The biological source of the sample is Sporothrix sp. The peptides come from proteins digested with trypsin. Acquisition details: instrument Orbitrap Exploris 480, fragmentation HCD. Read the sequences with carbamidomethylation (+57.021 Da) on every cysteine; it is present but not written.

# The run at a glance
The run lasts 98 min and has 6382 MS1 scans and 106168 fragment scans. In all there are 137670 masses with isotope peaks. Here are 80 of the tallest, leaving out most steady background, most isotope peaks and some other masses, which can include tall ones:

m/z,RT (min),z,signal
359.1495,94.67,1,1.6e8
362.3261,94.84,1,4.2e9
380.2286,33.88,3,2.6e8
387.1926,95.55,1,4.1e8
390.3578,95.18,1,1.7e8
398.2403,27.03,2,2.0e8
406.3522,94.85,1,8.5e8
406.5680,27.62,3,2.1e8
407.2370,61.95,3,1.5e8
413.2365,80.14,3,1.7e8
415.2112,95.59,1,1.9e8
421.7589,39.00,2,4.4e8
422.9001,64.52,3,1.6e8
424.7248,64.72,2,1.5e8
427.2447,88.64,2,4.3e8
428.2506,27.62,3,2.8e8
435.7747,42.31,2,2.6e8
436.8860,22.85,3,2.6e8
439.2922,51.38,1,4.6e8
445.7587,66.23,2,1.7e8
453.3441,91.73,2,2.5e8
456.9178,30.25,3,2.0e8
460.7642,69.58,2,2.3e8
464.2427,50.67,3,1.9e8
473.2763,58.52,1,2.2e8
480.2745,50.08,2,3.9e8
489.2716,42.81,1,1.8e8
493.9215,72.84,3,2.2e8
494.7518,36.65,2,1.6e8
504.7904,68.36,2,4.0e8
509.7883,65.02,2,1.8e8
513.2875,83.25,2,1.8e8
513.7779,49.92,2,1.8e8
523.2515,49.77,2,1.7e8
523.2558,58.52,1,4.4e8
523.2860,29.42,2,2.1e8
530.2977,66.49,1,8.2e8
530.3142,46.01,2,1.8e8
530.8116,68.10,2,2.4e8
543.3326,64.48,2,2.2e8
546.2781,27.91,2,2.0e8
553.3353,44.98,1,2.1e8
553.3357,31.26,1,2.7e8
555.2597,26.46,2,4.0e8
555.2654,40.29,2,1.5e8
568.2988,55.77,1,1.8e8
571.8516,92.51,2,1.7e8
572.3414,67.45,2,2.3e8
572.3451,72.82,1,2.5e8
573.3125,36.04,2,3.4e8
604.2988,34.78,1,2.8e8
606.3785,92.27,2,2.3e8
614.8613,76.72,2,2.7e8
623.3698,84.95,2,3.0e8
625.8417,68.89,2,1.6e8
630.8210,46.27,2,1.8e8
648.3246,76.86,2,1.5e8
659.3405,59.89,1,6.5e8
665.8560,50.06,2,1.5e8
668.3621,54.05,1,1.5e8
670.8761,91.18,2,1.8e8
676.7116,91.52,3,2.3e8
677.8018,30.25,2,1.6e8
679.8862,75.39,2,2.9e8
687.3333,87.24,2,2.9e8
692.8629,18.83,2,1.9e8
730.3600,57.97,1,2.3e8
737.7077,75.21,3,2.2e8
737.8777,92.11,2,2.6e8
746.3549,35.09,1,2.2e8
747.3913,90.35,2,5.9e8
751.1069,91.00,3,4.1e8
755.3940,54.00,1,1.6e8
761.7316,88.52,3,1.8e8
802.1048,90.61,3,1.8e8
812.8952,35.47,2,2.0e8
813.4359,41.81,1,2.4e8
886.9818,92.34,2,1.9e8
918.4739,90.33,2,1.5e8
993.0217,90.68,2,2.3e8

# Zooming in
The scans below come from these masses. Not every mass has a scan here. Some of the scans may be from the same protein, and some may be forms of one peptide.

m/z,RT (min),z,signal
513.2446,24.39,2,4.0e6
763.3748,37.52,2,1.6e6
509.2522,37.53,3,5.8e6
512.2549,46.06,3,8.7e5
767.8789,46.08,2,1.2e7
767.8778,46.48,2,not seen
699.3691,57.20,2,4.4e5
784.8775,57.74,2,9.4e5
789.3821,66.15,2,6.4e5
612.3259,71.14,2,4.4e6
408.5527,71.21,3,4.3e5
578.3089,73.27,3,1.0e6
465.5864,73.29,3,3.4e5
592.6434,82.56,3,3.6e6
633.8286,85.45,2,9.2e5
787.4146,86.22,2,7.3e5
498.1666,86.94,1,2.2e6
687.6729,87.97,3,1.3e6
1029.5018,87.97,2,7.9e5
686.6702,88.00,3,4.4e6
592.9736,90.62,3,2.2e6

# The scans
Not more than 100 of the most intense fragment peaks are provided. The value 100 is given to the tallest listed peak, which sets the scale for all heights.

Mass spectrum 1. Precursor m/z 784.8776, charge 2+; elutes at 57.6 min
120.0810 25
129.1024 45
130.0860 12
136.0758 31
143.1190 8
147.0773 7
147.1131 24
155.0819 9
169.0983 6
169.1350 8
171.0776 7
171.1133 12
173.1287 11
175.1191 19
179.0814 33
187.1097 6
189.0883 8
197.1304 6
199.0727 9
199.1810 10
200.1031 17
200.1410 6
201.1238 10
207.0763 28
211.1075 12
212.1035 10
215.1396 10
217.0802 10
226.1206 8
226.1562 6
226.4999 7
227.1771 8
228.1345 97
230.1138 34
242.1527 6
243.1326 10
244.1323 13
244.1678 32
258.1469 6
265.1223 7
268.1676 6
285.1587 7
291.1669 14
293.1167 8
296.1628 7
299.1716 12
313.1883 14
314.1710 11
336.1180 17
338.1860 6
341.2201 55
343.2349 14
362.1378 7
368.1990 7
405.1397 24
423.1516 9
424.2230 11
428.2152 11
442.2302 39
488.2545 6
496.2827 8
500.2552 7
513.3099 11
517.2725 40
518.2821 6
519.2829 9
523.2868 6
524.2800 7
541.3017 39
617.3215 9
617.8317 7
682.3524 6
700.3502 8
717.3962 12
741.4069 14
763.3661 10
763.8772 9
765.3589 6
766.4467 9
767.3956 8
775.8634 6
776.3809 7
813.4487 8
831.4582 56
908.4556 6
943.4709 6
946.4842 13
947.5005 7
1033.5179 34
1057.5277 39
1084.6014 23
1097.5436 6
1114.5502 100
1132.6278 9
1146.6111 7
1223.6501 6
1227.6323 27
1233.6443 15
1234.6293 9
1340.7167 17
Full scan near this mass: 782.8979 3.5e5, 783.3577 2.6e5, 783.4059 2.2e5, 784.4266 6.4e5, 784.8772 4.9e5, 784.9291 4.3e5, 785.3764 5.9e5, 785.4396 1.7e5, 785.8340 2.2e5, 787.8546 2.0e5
First choice: [+43.0058]-YESLSDPSKLDSGK
How sure: 85%
Alternative assignments: something else (confidence 15%)
Source protein: Hsp90 chaperone hsp82 (HSP82, A0ABP0CBH1, Sporothrix eucalyptigena)
Assignments:
129.10,y1-H2O+
130.09,y1-NH3+
136.08,immonium Y
147.11,y1+
179.08,a1+
187.11,y2-NH3+
207.08,b1+
291.17,y3+
313.19,internal PSK
336.12,b2+
405.14,b3-H2O+
423.15,b3+
428.22,internal DPSK
519.28,y5+
541.30,internal PSKLD
617.32,y12++
813.45,y8-H2O+
831.46,y8+
946.48,y9+
1033.52,y10+
1146.61,y11+
1233.64,y12+

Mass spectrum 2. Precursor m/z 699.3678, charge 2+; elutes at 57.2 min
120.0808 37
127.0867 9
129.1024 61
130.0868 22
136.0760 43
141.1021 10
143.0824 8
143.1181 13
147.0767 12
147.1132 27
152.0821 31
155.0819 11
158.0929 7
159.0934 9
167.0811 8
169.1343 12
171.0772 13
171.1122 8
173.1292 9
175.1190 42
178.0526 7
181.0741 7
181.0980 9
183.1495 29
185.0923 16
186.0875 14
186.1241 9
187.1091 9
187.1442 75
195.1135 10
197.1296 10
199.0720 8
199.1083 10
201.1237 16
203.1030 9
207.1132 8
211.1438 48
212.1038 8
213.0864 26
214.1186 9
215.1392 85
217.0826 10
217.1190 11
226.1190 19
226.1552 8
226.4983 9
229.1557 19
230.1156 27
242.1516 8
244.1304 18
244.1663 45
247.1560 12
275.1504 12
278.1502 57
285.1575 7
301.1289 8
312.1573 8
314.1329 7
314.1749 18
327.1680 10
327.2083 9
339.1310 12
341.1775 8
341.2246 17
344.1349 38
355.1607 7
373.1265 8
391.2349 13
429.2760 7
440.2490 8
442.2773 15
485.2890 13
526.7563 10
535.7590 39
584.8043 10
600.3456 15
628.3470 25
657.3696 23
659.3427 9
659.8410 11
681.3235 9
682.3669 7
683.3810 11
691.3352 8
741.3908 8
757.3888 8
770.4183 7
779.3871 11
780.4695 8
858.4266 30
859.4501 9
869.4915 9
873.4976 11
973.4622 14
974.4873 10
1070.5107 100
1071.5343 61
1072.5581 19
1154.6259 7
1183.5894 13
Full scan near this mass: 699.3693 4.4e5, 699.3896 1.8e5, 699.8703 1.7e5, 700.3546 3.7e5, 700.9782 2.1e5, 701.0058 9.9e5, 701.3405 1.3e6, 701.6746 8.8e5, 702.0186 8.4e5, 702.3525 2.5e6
First choice: TILPDTEGEPLGR
How sure: 99%
Source protein: Hsp90 chaperone hsp82 (HSP82, A0ABP0CBH1, Sporothrix eucalyptigena)
Assignments:
158.09,y1-NH3+
175.12,y1+
187.14,a2+
197.13,b2-H2O+
215.14,b2+
314.13,internal PDT
442.28,y4+
526.76,y10-H2O++
535.76,y10++
628.35,y6+
757.39,y7+
858.43,y8+
973.46,y9+
1070.51,y10+
1183.59,y11+

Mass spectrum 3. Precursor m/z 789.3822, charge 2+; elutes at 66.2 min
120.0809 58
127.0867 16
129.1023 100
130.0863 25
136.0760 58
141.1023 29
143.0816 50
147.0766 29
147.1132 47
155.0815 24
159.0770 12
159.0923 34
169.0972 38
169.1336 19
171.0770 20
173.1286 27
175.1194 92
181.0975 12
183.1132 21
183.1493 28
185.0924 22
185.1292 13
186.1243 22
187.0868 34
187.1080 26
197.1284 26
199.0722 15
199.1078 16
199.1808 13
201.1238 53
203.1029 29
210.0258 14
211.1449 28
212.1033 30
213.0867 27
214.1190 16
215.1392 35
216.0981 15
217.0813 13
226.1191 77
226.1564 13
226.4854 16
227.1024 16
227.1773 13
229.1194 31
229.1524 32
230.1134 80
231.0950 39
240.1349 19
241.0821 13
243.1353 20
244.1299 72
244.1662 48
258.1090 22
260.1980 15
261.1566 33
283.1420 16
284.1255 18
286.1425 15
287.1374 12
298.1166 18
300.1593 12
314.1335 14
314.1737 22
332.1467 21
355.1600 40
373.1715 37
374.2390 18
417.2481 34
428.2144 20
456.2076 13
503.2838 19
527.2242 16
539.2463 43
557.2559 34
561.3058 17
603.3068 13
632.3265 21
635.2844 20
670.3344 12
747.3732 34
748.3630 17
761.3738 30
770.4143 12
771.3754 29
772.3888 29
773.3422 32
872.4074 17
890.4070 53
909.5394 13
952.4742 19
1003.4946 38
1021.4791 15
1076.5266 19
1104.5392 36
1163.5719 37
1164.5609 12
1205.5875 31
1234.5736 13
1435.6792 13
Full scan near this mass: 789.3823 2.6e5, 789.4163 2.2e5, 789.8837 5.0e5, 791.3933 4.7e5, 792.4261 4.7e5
First choice: [+43.0058]-VTETTIEEEELNK
How sure: 90%
Source protein: Hsp90 chaperone hsp82 (HSP82, A0ABP0CBH1, Sporothrix eucalyptigena)
Assignments:
129.10,y1-H2O+
130.09,y1-NH3+
143.08,b1+
147.11,y1+
226.12,b2-H2O+
244.13,b2+
261.16,y2+
314.13,internal TET-H2O
332.15,internal TET
355.16,b3-H2O+
373.17,b3+
374.24,y3+
456.21,b4-H2O+
503.28,y4+
557.26,b5-H2O+
603.31,y10++
632.33,y5+
670.33,b6-H2O+
761.37,y6+
872.41,y7-H2O+
890.41,y7+
1003.49,y8+
1104.54,y9+
1205.59,y10+
1435.68,y12+

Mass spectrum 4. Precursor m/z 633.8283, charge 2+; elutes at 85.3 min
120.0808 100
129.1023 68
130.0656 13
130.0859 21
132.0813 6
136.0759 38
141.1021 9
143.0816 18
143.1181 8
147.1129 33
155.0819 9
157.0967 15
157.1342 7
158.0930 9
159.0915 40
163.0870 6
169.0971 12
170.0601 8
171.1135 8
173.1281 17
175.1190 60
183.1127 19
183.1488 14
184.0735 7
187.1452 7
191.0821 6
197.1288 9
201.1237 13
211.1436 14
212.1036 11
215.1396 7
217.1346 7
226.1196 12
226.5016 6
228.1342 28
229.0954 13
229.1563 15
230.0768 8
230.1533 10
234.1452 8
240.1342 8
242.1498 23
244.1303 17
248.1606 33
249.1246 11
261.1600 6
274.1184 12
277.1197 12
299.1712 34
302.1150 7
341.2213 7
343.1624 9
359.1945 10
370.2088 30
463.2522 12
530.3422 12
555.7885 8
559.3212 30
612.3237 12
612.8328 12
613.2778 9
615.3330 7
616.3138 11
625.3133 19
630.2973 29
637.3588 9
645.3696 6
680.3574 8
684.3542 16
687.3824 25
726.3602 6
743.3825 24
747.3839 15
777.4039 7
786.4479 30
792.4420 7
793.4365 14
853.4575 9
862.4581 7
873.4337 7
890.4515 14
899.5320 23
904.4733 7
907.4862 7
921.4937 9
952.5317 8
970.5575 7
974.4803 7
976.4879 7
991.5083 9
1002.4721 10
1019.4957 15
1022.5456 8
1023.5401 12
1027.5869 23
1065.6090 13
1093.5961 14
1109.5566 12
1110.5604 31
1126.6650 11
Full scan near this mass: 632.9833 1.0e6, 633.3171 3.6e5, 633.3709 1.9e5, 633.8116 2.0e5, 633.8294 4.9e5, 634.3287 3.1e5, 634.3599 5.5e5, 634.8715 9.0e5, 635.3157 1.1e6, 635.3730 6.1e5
First choice: [+43.0058]-RAPFDLFETK
How sure: 75%
Alternative assignments: something else (confidence 25%)
Source protein: Hsp90 chaperone hsp82 (HSP82, A0ABP0CBH1, Sporothrix eucalyptigena), if the peptide is right
Assignments:
120.08,immonium F
129.10,y1-H2O+
130.09,y1-NH3+
147.11,y1+
230.15,y2-H2O+
248.16,y2+
359.19,y3-H2O+
613.28,b5-NH3+
625.31,precursor-NH3++
630.30,b5+
637.36,y5+
726.36,b6-NH3+
743.38,b6+
862.46,a7+
873.43,b7-NH3+
890.45,b7+
1002.47,b8-NH3+
1019.50,b8+

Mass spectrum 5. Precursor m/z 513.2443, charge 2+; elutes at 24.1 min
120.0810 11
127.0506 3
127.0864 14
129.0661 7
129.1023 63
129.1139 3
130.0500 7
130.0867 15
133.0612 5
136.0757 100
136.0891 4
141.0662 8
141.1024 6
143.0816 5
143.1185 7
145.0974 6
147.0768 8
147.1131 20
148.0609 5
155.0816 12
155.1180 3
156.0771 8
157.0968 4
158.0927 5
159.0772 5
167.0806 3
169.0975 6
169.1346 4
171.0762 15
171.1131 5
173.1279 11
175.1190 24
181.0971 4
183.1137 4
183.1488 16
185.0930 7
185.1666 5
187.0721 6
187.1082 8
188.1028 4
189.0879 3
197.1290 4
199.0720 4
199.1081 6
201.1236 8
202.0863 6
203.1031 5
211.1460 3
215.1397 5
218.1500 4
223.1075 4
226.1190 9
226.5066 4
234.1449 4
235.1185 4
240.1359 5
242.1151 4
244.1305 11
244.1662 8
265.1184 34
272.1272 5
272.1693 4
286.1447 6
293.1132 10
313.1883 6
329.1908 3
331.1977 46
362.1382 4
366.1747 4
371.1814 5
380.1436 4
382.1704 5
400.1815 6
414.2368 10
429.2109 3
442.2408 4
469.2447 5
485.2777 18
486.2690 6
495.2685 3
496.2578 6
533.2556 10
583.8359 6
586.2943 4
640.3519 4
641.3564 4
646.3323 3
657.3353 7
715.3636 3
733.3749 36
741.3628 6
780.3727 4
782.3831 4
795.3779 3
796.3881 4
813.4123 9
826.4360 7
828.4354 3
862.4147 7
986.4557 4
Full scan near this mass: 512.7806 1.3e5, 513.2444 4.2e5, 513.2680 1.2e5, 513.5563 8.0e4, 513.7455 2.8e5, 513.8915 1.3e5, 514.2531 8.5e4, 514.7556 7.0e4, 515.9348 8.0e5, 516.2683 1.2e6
First choice: YESLSDPSK
How sure: 99%
Source protein: Hsp90 chaperone hsp82 (HSP82, A0ABP0CBH1, Sporothrix eucalyptigena)
Assignments:
129.10,y1-H2O+
130.09,y1-NH3+
136.08,immonium Y
147.11,y1+
234.14,y2+
265.12,a2+
293.11,b2+
313.19,y3-H2O+
331.20,y3+
362.14,b3-H2O+
380.14,b3+
533.26,y5+
646.33,y6+
715.36,y7-H2O+
733.37,y7+
862.41,y8+

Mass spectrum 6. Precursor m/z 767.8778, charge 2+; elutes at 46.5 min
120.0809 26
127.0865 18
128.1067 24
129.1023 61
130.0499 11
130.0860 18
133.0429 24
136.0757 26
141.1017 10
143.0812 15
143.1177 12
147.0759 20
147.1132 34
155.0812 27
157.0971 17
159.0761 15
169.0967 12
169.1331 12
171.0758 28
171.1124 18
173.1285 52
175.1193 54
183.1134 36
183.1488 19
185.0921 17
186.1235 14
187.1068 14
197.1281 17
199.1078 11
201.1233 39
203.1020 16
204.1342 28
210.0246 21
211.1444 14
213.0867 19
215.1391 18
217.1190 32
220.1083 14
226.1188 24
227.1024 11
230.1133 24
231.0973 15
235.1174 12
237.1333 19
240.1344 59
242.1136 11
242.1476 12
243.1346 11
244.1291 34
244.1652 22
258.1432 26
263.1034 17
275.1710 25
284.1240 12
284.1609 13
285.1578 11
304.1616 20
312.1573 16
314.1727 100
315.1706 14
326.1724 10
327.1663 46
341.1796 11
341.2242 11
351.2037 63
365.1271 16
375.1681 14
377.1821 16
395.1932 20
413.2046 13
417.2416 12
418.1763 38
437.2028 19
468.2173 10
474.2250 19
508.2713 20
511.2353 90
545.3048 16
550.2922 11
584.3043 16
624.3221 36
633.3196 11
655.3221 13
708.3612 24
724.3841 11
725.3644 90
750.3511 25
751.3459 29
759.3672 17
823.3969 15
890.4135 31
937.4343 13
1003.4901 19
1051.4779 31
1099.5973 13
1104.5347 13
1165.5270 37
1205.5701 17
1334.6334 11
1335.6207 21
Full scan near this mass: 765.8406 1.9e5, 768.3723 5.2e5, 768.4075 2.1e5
Compared with scan 3, the neutral mass is about 43.01 Da lighter. Recurring here: that scan's y1+, y7+, y8+, y9+ and y10+. Moved by the same mass: that scan's b2+ to 201.12.
First choice: VTETTIEEEELNK
How sure: 99%
Source protein: Hsp90 chaperone hsp82 (HSP82, A0ABP0CBH1, Sporothrix eucalyptigena)
Assignments:
129.10,y1-H2O+
130.09,y1-NH3+
147.11,y1+
173.13,a2+
183.11,b2-H2O+
201.12,b2+
244.13,y2-NH3+
312.16,b3-H2O+
413.20,b4-H2O+
437.20,y7-NH3++
759.37,precursor-NH3++
890.41,y7+
1003.49,y8+
1104.53,y9+
1205.57,y10+
1334.63,y11+

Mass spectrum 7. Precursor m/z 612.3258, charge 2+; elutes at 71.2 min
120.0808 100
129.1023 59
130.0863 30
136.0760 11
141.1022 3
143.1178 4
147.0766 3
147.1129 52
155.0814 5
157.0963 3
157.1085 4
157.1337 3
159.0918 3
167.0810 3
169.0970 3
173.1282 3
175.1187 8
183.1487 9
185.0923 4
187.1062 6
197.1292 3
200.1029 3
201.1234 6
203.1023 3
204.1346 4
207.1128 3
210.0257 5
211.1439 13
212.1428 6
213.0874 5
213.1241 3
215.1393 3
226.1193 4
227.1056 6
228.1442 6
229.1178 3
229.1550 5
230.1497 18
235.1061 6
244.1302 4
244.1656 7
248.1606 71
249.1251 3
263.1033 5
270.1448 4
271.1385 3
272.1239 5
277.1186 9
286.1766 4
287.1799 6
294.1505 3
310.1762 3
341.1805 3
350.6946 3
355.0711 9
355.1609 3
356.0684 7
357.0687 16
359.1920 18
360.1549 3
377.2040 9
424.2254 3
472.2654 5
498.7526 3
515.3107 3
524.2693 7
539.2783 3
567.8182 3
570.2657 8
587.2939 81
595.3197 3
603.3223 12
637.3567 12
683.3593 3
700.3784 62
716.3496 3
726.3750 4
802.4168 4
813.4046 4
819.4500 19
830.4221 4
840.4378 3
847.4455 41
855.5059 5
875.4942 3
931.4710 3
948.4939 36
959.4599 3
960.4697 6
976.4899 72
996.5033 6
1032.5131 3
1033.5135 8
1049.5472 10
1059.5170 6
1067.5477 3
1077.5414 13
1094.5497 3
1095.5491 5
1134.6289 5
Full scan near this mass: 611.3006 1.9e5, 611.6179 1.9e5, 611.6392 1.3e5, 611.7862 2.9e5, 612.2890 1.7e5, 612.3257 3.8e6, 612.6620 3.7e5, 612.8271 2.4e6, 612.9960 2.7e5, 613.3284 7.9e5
First choice: RAPFDLFETK
How sure: 99%
Source protein: Hsp90 chaperone hsp82 (HSP82, A0ABP0CBH1, Sporothrix eucalyptigena)
Assignments:
120.08,immonium F
129.10,y1-H2O+
130.09,y1-NH3+
141.10,internal AP-CO
147.11,y1+
169.10,internal AP
201.12,internal DL-CO
228.14,b2+
229.12,internal DL
230.15,y2-H2O+
235.11,internal FD-CO
248.16,y2+
249.13,internal FE-CO
263.10,internal FD
277.12,internal FE
294.15,b5++
310.18,y5-H2O++
350.69,b6++
359.19,y3-H2O+
360.15,internal PFD
377.20,y3+
424.23,b7++
472.27,b4+
498.75,y8++
524.27,y4+
539.28,b9++
570.27,b5-NH3+
587.29,b5+
603.32,precursor-H2O++
637.36,y5+
683.36,b6-NH3+
700.38,b6+
819.45,a7+
830.42,b7-NH3+
847.45,b7+
948.49,a8+
959.46,b8-NH3+
976.49,b8+
996.50,y8+
1049.55,a9+
1059.52,b9-H2O+
1067.55,y9+
1077.54,b9+

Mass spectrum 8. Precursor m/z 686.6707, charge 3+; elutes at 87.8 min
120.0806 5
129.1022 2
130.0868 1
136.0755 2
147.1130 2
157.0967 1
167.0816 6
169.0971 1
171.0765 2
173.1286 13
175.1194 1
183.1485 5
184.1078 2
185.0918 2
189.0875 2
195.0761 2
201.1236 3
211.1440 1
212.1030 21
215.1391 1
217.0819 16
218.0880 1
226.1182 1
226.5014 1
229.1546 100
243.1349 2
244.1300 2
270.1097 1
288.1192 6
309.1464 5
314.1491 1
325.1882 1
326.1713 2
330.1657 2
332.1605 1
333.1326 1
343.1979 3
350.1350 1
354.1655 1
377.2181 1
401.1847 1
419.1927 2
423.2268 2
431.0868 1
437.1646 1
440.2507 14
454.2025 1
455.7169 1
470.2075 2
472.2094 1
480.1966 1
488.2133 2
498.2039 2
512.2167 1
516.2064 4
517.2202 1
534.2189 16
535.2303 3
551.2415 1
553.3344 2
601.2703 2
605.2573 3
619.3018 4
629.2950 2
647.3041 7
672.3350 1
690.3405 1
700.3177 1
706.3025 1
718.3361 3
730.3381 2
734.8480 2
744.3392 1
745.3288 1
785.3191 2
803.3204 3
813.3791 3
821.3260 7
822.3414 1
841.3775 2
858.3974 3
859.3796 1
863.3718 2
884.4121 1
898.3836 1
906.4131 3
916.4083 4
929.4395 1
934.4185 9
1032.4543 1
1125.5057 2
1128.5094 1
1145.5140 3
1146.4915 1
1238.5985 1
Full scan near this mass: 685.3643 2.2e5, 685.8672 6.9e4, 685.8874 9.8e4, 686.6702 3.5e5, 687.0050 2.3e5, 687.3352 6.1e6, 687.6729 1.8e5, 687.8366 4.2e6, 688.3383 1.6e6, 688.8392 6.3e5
First choice: SIELFTEISEDKEQFDK
How sure: 90%
Source protein: Hsp90 chaperone hsp82 (HSP82, A0ABP0CBH1, Sporothrix eucalyptigena)
Assignments:
120.08,immonium F
129.10,y1-H2O+
130.09,y1-NH3+
147.11,y1+
173.13,a2+
201.12,b2+
244.13,y2-H2O+
330.17,b3+
734.85,y12++
929.44,y15++
1125.51,y9+
1238.60,y10+

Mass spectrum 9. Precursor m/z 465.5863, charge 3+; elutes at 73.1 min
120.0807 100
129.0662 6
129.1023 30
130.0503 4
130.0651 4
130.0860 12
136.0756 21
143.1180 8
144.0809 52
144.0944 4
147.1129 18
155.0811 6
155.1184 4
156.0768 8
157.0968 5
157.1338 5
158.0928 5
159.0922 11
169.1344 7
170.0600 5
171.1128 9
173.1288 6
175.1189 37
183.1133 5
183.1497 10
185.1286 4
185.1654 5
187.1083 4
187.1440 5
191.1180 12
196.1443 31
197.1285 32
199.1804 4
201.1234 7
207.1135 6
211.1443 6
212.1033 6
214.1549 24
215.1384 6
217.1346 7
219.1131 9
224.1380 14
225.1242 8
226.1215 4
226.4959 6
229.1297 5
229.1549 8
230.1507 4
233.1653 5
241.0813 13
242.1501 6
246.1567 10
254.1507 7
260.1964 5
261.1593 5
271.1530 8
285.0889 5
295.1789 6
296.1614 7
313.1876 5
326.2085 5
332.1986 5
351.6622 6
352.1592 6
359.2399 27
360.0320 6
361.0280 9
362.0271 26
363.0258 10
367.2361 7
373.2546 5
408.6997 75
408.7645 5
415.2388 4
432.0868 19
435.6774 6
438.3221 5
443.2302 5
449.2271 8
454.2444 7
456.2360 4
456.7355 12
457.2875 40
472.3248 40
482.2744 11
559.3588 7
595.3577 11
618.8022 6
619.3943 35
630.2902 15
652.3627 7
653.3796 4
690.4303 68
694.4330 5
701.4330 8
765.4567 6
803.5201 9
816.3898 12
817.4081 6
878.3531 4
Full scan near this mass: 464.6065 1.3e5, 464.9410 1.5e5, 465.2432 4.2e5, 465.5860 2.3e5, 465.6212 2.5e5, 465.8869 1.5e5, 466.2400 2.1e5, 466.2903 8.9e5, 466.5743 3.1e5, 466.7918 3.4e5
First choice: unknown

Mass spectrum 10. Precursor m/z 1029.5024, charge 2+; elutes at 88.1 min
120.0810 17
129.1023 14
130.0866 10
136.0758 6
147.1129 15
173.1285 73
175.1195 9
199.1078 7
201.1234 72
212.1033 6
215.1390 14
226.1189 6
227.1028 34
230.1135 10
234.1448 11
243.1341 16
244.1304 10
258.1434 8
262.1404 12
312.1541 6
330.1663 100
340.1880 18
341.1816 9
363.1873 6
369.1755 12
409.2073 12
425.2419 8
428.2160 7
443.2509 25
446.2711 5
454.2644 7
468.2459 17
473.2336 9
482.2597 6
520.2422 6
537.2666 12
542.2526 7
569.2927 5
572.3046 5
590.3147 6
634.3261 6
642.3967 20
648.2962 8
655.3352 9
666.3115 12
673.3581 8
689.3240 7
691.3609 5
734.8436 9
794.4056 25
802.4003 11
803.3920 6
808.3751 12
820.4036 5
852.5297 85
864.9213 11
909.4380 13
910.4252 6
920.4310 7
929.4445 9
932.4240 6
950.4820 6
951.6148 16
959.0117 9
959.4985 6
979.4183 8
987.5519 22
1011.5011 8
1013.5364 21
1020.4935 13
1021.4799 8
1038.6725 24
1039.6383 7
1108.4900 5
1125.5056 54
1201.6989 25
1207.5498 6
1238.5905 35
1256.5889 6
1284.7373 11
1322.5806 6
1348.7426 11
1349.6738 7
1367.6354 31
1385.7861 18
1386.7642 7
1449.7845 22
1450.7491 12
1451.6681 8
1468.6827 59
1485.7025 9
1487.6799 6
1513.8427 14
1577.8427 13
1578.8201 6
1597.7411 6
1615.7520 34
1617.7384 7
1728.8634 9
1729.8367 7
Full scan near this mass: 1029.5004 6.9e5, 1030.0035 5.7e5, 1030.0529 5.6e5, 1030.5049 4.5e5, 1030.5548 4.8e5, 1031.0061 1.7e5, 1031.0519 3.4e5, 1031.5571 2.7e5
Same neutral mass as scan 8, at another charge and at about the same time. Recurring here: scan 8's b2+, b3+, y1+, y9+, y10+, y12++ and y15++.
First choice: SIELFTEISEDKEQFDK
How sure: 99%
Source protein: Hsp90 chaperone hsp82 (HSP82, A0ABP0CBH1, Sporothrix eucalyptigena)
Assignments:
120.08,immonium F
129.10,y1-H2O+
130.09,y1-NH3+
147.11,y1+
173.13,a2+
201.12,b2+
215.14,internal IE-CO
243.13,internal IE
244.13,y2-H2O+
258.14,internal KE
262.14,y2+
312.15,b3-H2O+
330.17,b3+
409.21,y3+
425.24,b4-H2O+
443.25,b4+
520.24,y4-NH3+
537.27,y4+
572.30,b5-H2O+
590.31,b5+
648.30,y5-H2O+
666.31,y5+
673.36,b6-H2O+
691.36,b6+
734.84,y12++
794.41,y6+
802.40,b7-H2O+
808.38,y13++
820.40,b7+
864.92,y14++
909.44,y7+
920.43,y15-H2O++
929.44,y15++
1020.49,precursor-H2O++
1108.49,y9-NH3+
1125.51,y9+
1238.59,y10+
1367.64,y11+
1451.67,y12-NH3+
1468.68,y12+
1597.74,y13-H2O+
1615.75,y13+

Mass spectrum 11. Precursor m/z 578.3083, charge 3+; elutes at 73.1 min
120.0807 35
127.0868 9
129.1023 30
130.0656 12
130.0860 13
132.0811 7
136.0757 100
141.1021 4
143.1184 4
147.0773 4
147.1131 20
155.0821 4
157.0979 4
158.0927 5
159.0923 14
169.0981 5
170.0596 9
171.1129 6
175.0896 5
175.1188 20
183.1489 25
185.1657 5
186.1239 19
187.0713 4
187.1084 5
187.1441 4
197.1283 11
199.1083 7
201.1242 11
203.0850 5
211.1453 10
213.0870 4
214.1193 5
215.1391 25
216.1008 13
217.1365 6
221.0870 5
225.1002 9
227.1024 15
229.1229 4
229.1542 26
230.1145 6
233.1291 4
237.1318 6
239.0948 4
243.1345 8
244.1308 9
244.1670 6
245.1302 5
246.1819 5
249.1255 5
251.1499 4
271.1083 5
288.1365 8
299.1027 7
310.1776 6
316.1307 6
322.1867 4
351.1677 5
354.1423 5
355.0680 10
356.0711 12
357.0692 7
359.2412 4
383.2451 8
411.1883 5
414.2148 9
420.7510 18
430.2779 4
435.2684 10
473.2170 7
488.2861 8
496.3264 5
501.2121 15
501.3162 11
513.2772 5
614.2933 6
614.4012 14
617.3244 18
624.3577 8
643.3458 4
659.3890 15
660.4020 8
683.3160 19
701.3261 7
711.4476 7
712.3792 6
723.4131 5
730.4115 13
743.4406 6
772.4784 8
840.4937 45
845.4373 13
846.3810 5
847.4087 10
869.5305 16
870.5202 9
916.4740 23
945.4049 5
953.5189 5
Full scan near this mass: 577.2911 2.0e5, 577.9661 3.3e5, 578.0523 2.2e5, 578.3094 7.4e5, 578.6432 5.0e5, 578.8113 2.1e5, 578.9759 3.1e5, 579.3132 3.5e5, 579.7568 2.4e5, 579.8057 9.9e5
First choice: HSEFISYPIYLHVK
How sure: 99%
Source protein: Hsp90 chaperone hsp82 (HSP82, A0ABP0CBH1, Sporothrix eucalyptigena)
Assignments:
120.08,immonium F
129.10,y1-H2O+
130.09,y1-NH3+
136.08,immonium Y
147.11,y1+
225.10,b2+
229.15,y2-NH3+
246.18,y2+
351.17,b6++
354.14,b3+
383.25,y3+
414.21,internal YLH
435.27,y7++
473.22,a4+
496.33,y4+
501.21,b4+
614.29,b5+
624.36,internal PIYLH
659.39,y5+
683.32,b6-H2O+
701.33,b6+
772.48,y6+
846.38,b7-H2O+
869.53,y7+

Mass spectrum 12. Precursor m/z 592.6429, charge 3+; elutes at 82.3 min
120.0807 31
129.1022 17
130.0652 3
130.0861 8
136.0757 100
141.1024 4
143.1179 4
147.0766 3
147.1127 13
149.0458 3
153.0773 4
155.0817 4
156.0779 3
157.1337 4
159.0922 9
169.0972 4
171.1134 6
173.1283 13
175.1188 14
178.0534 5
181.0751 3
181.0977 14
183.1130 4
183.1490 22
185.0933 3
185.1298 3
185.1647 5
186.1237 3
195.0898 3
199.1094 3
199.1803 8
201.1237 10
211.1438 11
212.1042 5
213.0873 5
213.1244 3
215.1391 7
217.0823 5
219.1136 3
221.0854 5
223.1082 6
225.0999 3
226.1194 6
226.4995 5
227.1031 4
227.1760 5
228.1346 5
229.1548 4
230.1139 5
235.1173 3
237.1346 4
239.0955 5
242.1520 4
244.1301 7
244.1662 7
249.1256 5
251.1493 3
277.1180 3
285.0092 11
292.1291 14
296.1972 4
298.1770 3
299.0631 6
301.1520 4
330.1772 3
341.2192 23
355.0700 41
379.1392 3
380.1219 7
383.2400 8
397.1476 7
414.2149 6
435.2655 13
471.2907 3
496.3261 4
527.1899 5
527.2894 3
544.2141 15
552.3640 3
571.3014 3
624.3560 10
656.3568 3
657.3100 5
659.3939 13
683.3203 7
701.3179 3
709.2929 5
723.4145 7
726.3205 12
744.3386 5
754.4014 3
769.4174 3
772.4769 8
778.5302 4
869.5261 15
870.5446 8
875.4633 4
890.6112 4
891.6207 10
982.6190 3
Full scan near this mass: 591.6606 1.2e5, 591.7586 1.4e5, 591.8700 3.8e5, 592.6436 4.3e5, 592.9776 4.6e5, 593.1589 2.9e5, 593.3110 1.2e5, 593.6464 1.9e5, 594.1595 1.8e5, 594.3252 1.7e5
Compared with scan 11, this peptide measures about 43.00 Da heavier. Shared peaks include that scan's y1+, y3+, y4+, y5+, y6+, y7+ and y7++. Moved by the same mass: that scan's b3+ to 397.15, b4+ to 544.21, b5+ to 657.31, b6+ to 744.34.
First choice: [+43.0058]-HSEFISYPIYLHVK
How sure: 85%
Alternative assignments: something else (confidence 15%)
Source protein: Hsp90 chaperone hsp82 (HSP82, A0ABP0CBH1, Sporothrix eucalyptigena)
Assignments:
120.08,immonium F
129.10,y1-H2O+
130.09,y1-NH3+
136.08,immonium Y
147.11,y1+
153.08,a1+
181.08,b1+
229.15,y2-NH3+
379.14,b3-H2O+
383.24,y3+
397.15,b3+
414.21,internal YLH
435.27,y7++
496.33,y4+
544.21,b4+
624.36,internal PIYLH
657.31,b5+
659.39,y5+
726.32,b6-H2O+
744.34,b6+
772.48,y6+
869.53,y7+

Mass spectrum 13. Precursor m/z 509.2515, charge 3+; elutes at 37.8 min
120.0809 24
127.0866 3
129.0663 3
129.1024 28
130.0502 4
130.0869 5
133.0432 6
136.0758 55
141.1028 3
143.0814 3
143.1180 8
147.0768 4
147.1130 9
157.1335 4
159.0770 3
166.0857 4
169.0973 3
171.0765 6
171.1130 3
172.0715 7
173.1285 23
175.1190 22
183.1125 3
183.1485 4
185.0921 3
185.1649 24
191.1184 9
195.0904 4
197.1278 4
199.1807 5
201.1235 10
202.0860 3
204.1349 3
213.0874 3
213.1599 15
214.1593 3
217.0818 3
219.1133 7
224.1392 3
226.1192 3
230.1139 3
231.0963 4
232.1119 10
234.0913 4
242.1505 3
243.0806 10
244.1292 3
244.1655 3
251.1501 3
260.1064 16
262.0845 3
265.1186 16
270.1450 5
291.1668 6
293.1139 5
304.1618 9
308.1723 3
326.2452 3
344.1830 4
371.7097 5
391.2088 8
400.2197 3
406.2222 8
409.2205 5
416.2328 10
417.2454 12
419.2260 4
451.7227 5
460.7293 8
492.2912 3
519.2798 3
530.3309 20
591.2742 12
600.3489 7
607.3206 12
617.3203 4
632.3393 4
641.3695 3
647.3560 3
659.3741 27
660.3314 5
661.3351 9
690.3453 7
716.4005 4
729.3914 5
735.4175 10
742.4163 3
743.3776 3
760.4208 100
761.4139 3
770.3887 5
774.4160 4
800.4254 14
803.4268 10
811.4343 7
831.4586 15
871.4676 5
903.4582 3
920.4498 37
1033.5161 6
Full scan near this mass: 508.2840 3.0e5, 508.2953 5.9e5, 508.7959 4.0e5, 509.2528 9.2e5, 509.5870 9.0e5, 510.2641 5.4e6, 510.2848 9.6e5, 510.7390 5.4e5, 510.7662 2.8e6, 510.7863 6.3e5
Against scan 1, the neutral mass is about 43.01 Da lighter. Shared peaks include scan 1's y1+, y3+, y5+, y8+, y10+ and y12++. Shifted by that mass: that scan's b2+ to 293.11.
First choice: YESLSDPSKLDSGK
How sure: 99%
Source protein: Hsp90 chaperone hsp82 (HSP82, A0ABP0CBH1, Sporothrix eucalyptigena)
Assignments:
129.10,y1-H2O+
130.09,y1-NH3+
136.08,immonium Y
147.11,y1+
204.13,y2+
265.12,a2+
291.17,y3+
293.11,b2+
416.23,y8++
519.28,y5+
617.32,y12++
716.40,y7-H2O+
831.46,y8+
1033.52,y10+

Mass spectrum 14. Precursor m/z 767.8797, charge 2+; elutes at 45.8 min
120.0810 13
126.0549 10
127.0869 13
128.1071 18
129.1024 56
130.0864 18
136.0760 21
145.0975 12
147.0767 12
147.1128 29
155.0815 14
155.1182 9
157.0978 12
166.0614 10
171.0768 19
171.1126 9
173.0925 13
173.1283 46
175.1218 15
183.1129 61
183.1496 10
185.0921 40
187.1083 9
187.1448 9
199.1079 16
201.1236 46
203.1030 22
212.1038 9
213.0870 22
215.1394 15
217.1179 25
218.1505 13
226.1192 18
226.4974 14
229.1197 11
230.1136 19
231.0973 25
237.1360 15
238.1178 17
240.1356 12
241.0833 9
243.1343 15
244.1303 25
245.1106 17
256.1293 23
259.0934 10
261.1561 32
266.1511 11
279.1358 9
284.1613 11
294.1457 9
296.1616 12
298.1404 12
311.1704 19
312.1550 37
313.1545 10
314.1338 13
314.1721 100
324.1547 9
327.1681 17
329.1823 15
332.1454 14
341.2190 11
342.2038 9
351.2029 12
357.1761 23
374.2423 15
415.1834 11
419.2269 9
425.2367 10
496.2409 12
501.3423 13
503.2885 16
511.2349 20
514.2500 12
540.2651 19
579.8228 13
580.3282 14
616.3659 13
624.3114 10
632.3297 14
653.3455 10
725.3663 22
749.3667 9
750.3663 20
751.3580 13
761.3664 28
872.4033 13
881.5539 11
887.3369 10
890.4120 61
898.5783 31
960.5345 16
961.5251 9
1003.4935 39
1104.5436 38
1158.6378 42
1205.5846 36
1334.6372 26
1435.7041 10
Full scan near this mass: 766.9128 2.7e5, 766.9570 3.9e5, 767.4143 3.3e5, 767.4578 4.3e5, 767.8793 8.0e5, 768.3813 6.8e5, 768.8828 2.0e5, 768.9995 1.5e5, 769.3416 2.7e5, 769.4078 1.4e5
Same precursor as scan 6. Recurring here: scan 6's b2+, y1+, y7+, y8+, y9+, y10+ and y11+.
First choice: VTETTIEEEELNK
How sure: 99%
Source protein: Hsp90 chaperone hsp82 (HSP82, A0ABP0CBH1, Sporothrix eucalyptigena)
Assignments:
129.10,y1-H2O+
130.09,y1-NH3+
147.11,y1+
173.13,a2+
183.11,b2-H2O+
201.12,b2+
244.13,y2-NH3+
261.16,y2+
312.16,b3-H2O+
314.13,internal TET-H2O
332.15,internal TET
357.18,internal ELN
374.24,y3+
503.29,y4+
514.25,b5-H2O+
632.33,y5+
761.37,y6+
872.40,y7-H2O+
890.41,y7+
1003.49,y8+
1104.54,y9+
1205.58,y10+
1334.64,y11+

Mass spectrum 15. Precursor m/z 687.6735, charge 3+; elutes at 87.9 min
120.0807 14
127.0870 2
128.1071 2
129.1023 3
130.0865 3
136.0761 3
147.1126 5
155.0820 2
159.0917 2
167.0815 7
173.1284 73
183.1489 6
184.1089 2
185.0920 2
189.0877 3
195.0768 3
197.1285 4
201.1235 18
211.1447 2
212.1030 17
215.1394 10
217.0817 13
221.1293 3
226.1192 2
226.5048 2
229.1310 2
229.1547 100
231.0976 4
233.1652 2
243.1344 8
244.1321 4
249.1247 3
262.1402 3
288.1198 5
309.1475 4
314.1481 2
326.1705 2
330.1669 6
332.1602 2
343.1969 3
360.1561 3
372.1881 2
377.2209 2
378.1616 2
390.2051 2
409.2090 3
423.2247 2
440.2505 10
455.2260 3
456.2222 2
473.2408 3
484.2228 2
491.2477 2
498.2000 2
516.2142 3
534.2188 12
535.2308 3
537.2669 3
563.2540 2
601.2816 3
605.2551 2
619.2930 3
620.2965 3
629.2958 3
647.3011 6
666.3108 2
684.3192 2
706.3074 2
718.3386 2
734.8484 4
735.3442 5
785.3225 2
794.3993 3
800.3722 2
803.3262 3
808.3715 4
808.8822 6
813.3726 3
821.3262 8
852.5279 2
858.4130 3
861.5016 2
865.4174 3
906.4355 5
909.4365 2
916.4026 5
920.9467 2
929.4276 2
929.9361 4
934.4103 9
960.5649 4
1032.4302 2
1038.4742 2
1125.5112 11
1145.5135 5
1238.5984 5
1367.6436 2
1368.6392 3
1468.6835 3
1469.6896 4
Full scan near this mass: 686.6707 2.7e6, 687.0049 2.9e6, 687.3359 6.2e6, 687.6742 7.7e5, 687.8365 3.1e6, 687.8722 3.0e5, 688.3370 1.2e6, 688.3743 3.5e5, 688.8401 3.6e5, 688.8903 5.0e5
First choice: SIELFTEISEDKEQFDK with an M+3 precursor
How sure: 99%
Source protein: Hsp90 chaperone hsp82 (HSP82, A0ABP0CBH1, Sporothrix eucalyptigena)
Assignments:
120.08,immonium F
129.10,y1-H2O+
130.09,y1-NH3+
147.11,y1+
173.13,a2+
201.12,b2+
244.13,y2-H2O+
262.14,y2+
330.17,b3+
390.21,internal ELF
409.21,y3+
455.23,y7++
491.25,internal ELFT
537.27,y4+
563.25,y9++
666.31,y5+
684.32,y11++
734.85,y12++
735.34,y12++ 13C
794.40,y6+
808.37,y13++
909.44,y7+
929.43,y15++
929.94,y15++ 13C
1038.47,y8+
1125.51,y9+
1238.60,y10+
1367.64,y11+
1368.64,y11+ 13C
1468.68,y12+
1469.69,y12+ 13C

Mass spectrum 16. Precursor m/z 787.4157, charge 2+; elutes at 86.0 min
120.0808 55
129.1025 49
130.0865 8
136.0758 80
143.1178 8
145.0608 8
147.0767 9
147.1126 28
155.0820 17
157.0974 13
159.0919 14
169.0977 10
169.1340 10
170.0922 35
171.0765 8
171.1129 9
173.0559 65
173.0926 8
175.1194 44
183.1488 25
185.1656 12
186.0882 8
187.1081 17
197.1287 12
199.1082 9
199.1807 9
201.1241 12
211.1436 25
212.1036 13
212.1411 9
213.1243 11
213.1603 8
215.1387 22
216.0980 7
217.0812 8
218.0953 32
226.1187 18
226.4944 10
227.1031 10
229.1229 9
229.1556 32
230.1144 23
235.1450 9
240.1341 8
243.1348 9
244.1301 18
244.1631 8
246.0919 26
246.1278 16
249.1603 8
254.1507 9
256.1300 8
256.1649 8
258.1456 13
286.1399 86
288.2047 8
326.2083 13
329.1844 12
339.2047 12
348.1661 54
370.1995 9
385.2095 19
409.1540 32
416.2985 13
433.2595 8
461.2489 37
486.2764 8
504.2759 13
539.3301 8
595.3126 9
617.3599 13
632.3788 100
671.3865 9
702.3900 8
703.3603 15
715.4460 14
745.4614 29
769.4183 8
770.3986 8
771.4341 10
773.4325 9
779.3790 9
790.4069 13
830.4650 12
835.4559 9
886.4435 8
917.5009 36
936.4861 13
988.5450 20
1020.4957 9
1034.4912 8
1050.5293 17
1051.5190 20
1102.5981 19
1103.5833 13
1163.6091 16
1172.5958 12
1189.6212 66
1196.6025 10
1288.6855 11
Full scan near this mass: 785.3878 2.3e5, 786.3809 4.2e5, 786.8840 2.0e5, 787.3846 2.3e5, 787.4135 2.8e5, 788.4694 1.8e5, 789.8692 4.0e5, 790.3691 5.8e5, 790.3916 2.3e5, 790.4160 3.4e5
First choice: [+43.0058]-ELVSNASDALDKIR
How sure: 90%
Source protein: Hsp90 chaperone hsp82 (HSP82, A0ABP0CBH1, Sporothrix eucalyptigena)
Assignments:
145.06,a1+
173.06,b1+
175.12,y1+
258.15,a2+
286.14,b2+
288.20,y2+
385.21,b3+
416.30,y3+
595.31,y11++
715.45,y6+
917.50,y8+
988.55,y9+
1102.60,y10+
1172.60,y11-NH3+
1189.62,y11+
1288.69,y12+

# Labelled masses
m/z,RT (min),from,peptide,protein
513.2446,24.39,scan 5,YESLSDPSK,HSP82
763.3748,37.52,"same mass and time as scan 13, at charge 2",YESLSDPSKLDSGK,HSP82
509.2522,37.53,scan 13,YESLSDPSKLDSGK,HSP82
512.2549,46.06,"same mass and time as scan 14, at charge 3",VTETTIEEEELNK,HSP82
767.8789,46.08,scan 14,VTETTIEEEELNK,HSP82
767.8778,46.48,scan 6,VTETTIEEEELNK,HSP82
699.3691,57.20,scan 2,TILPDTEGEPLGR,HSP82
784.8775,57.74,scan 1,[+43.0058]-YESLSDPSKLDSGK,HSP82
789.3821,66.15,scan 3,[+43.0058]-VTETTIEEEELNK,HSP82
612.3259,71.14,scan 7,RAPFDLFETK,HSP82
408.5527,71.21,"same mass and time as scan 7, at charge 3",RAPFDLFETK,HSP82
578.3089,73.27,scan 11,HSEFISYPIYLHVK,HSP82
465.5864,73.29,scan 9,unknown,-
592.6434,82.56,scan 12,[+43.0058]-HSEFISYPIYLHVK,HSP82
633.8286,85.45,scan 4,[+43.0058]-RAPFDLFETK (uncertain),"HSP82, if the peptide is right"
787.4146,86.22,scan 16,[+43.0058]-ELVSNASDALDKIR,HSP82
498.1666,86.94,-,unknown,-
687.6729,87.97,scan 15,SIELFTEISEDKEQFDK with an M+3 precursor,HSP82
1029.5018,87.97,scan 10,SIELFTEISEDKEQFDK,HSP82
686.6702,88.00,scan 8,SIELFTEISEDKEQFDK,HSP82
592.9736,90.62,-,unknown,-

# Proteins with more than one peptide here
- Scans 1, 2, 3, 5, 6, 7, 8, 10, 11, 12, 13, 14, 15 and 16: 8 peptides of Hsp90 chaperone hsp82 (HSP82, A0ABP0CBH1, Sporothrix eucalyptigena). These scans cover residues 33-60, 157-169, 197-210, 259-271, 325-334 and 399-415 of its 706 residues. Scan 4 may belong here too.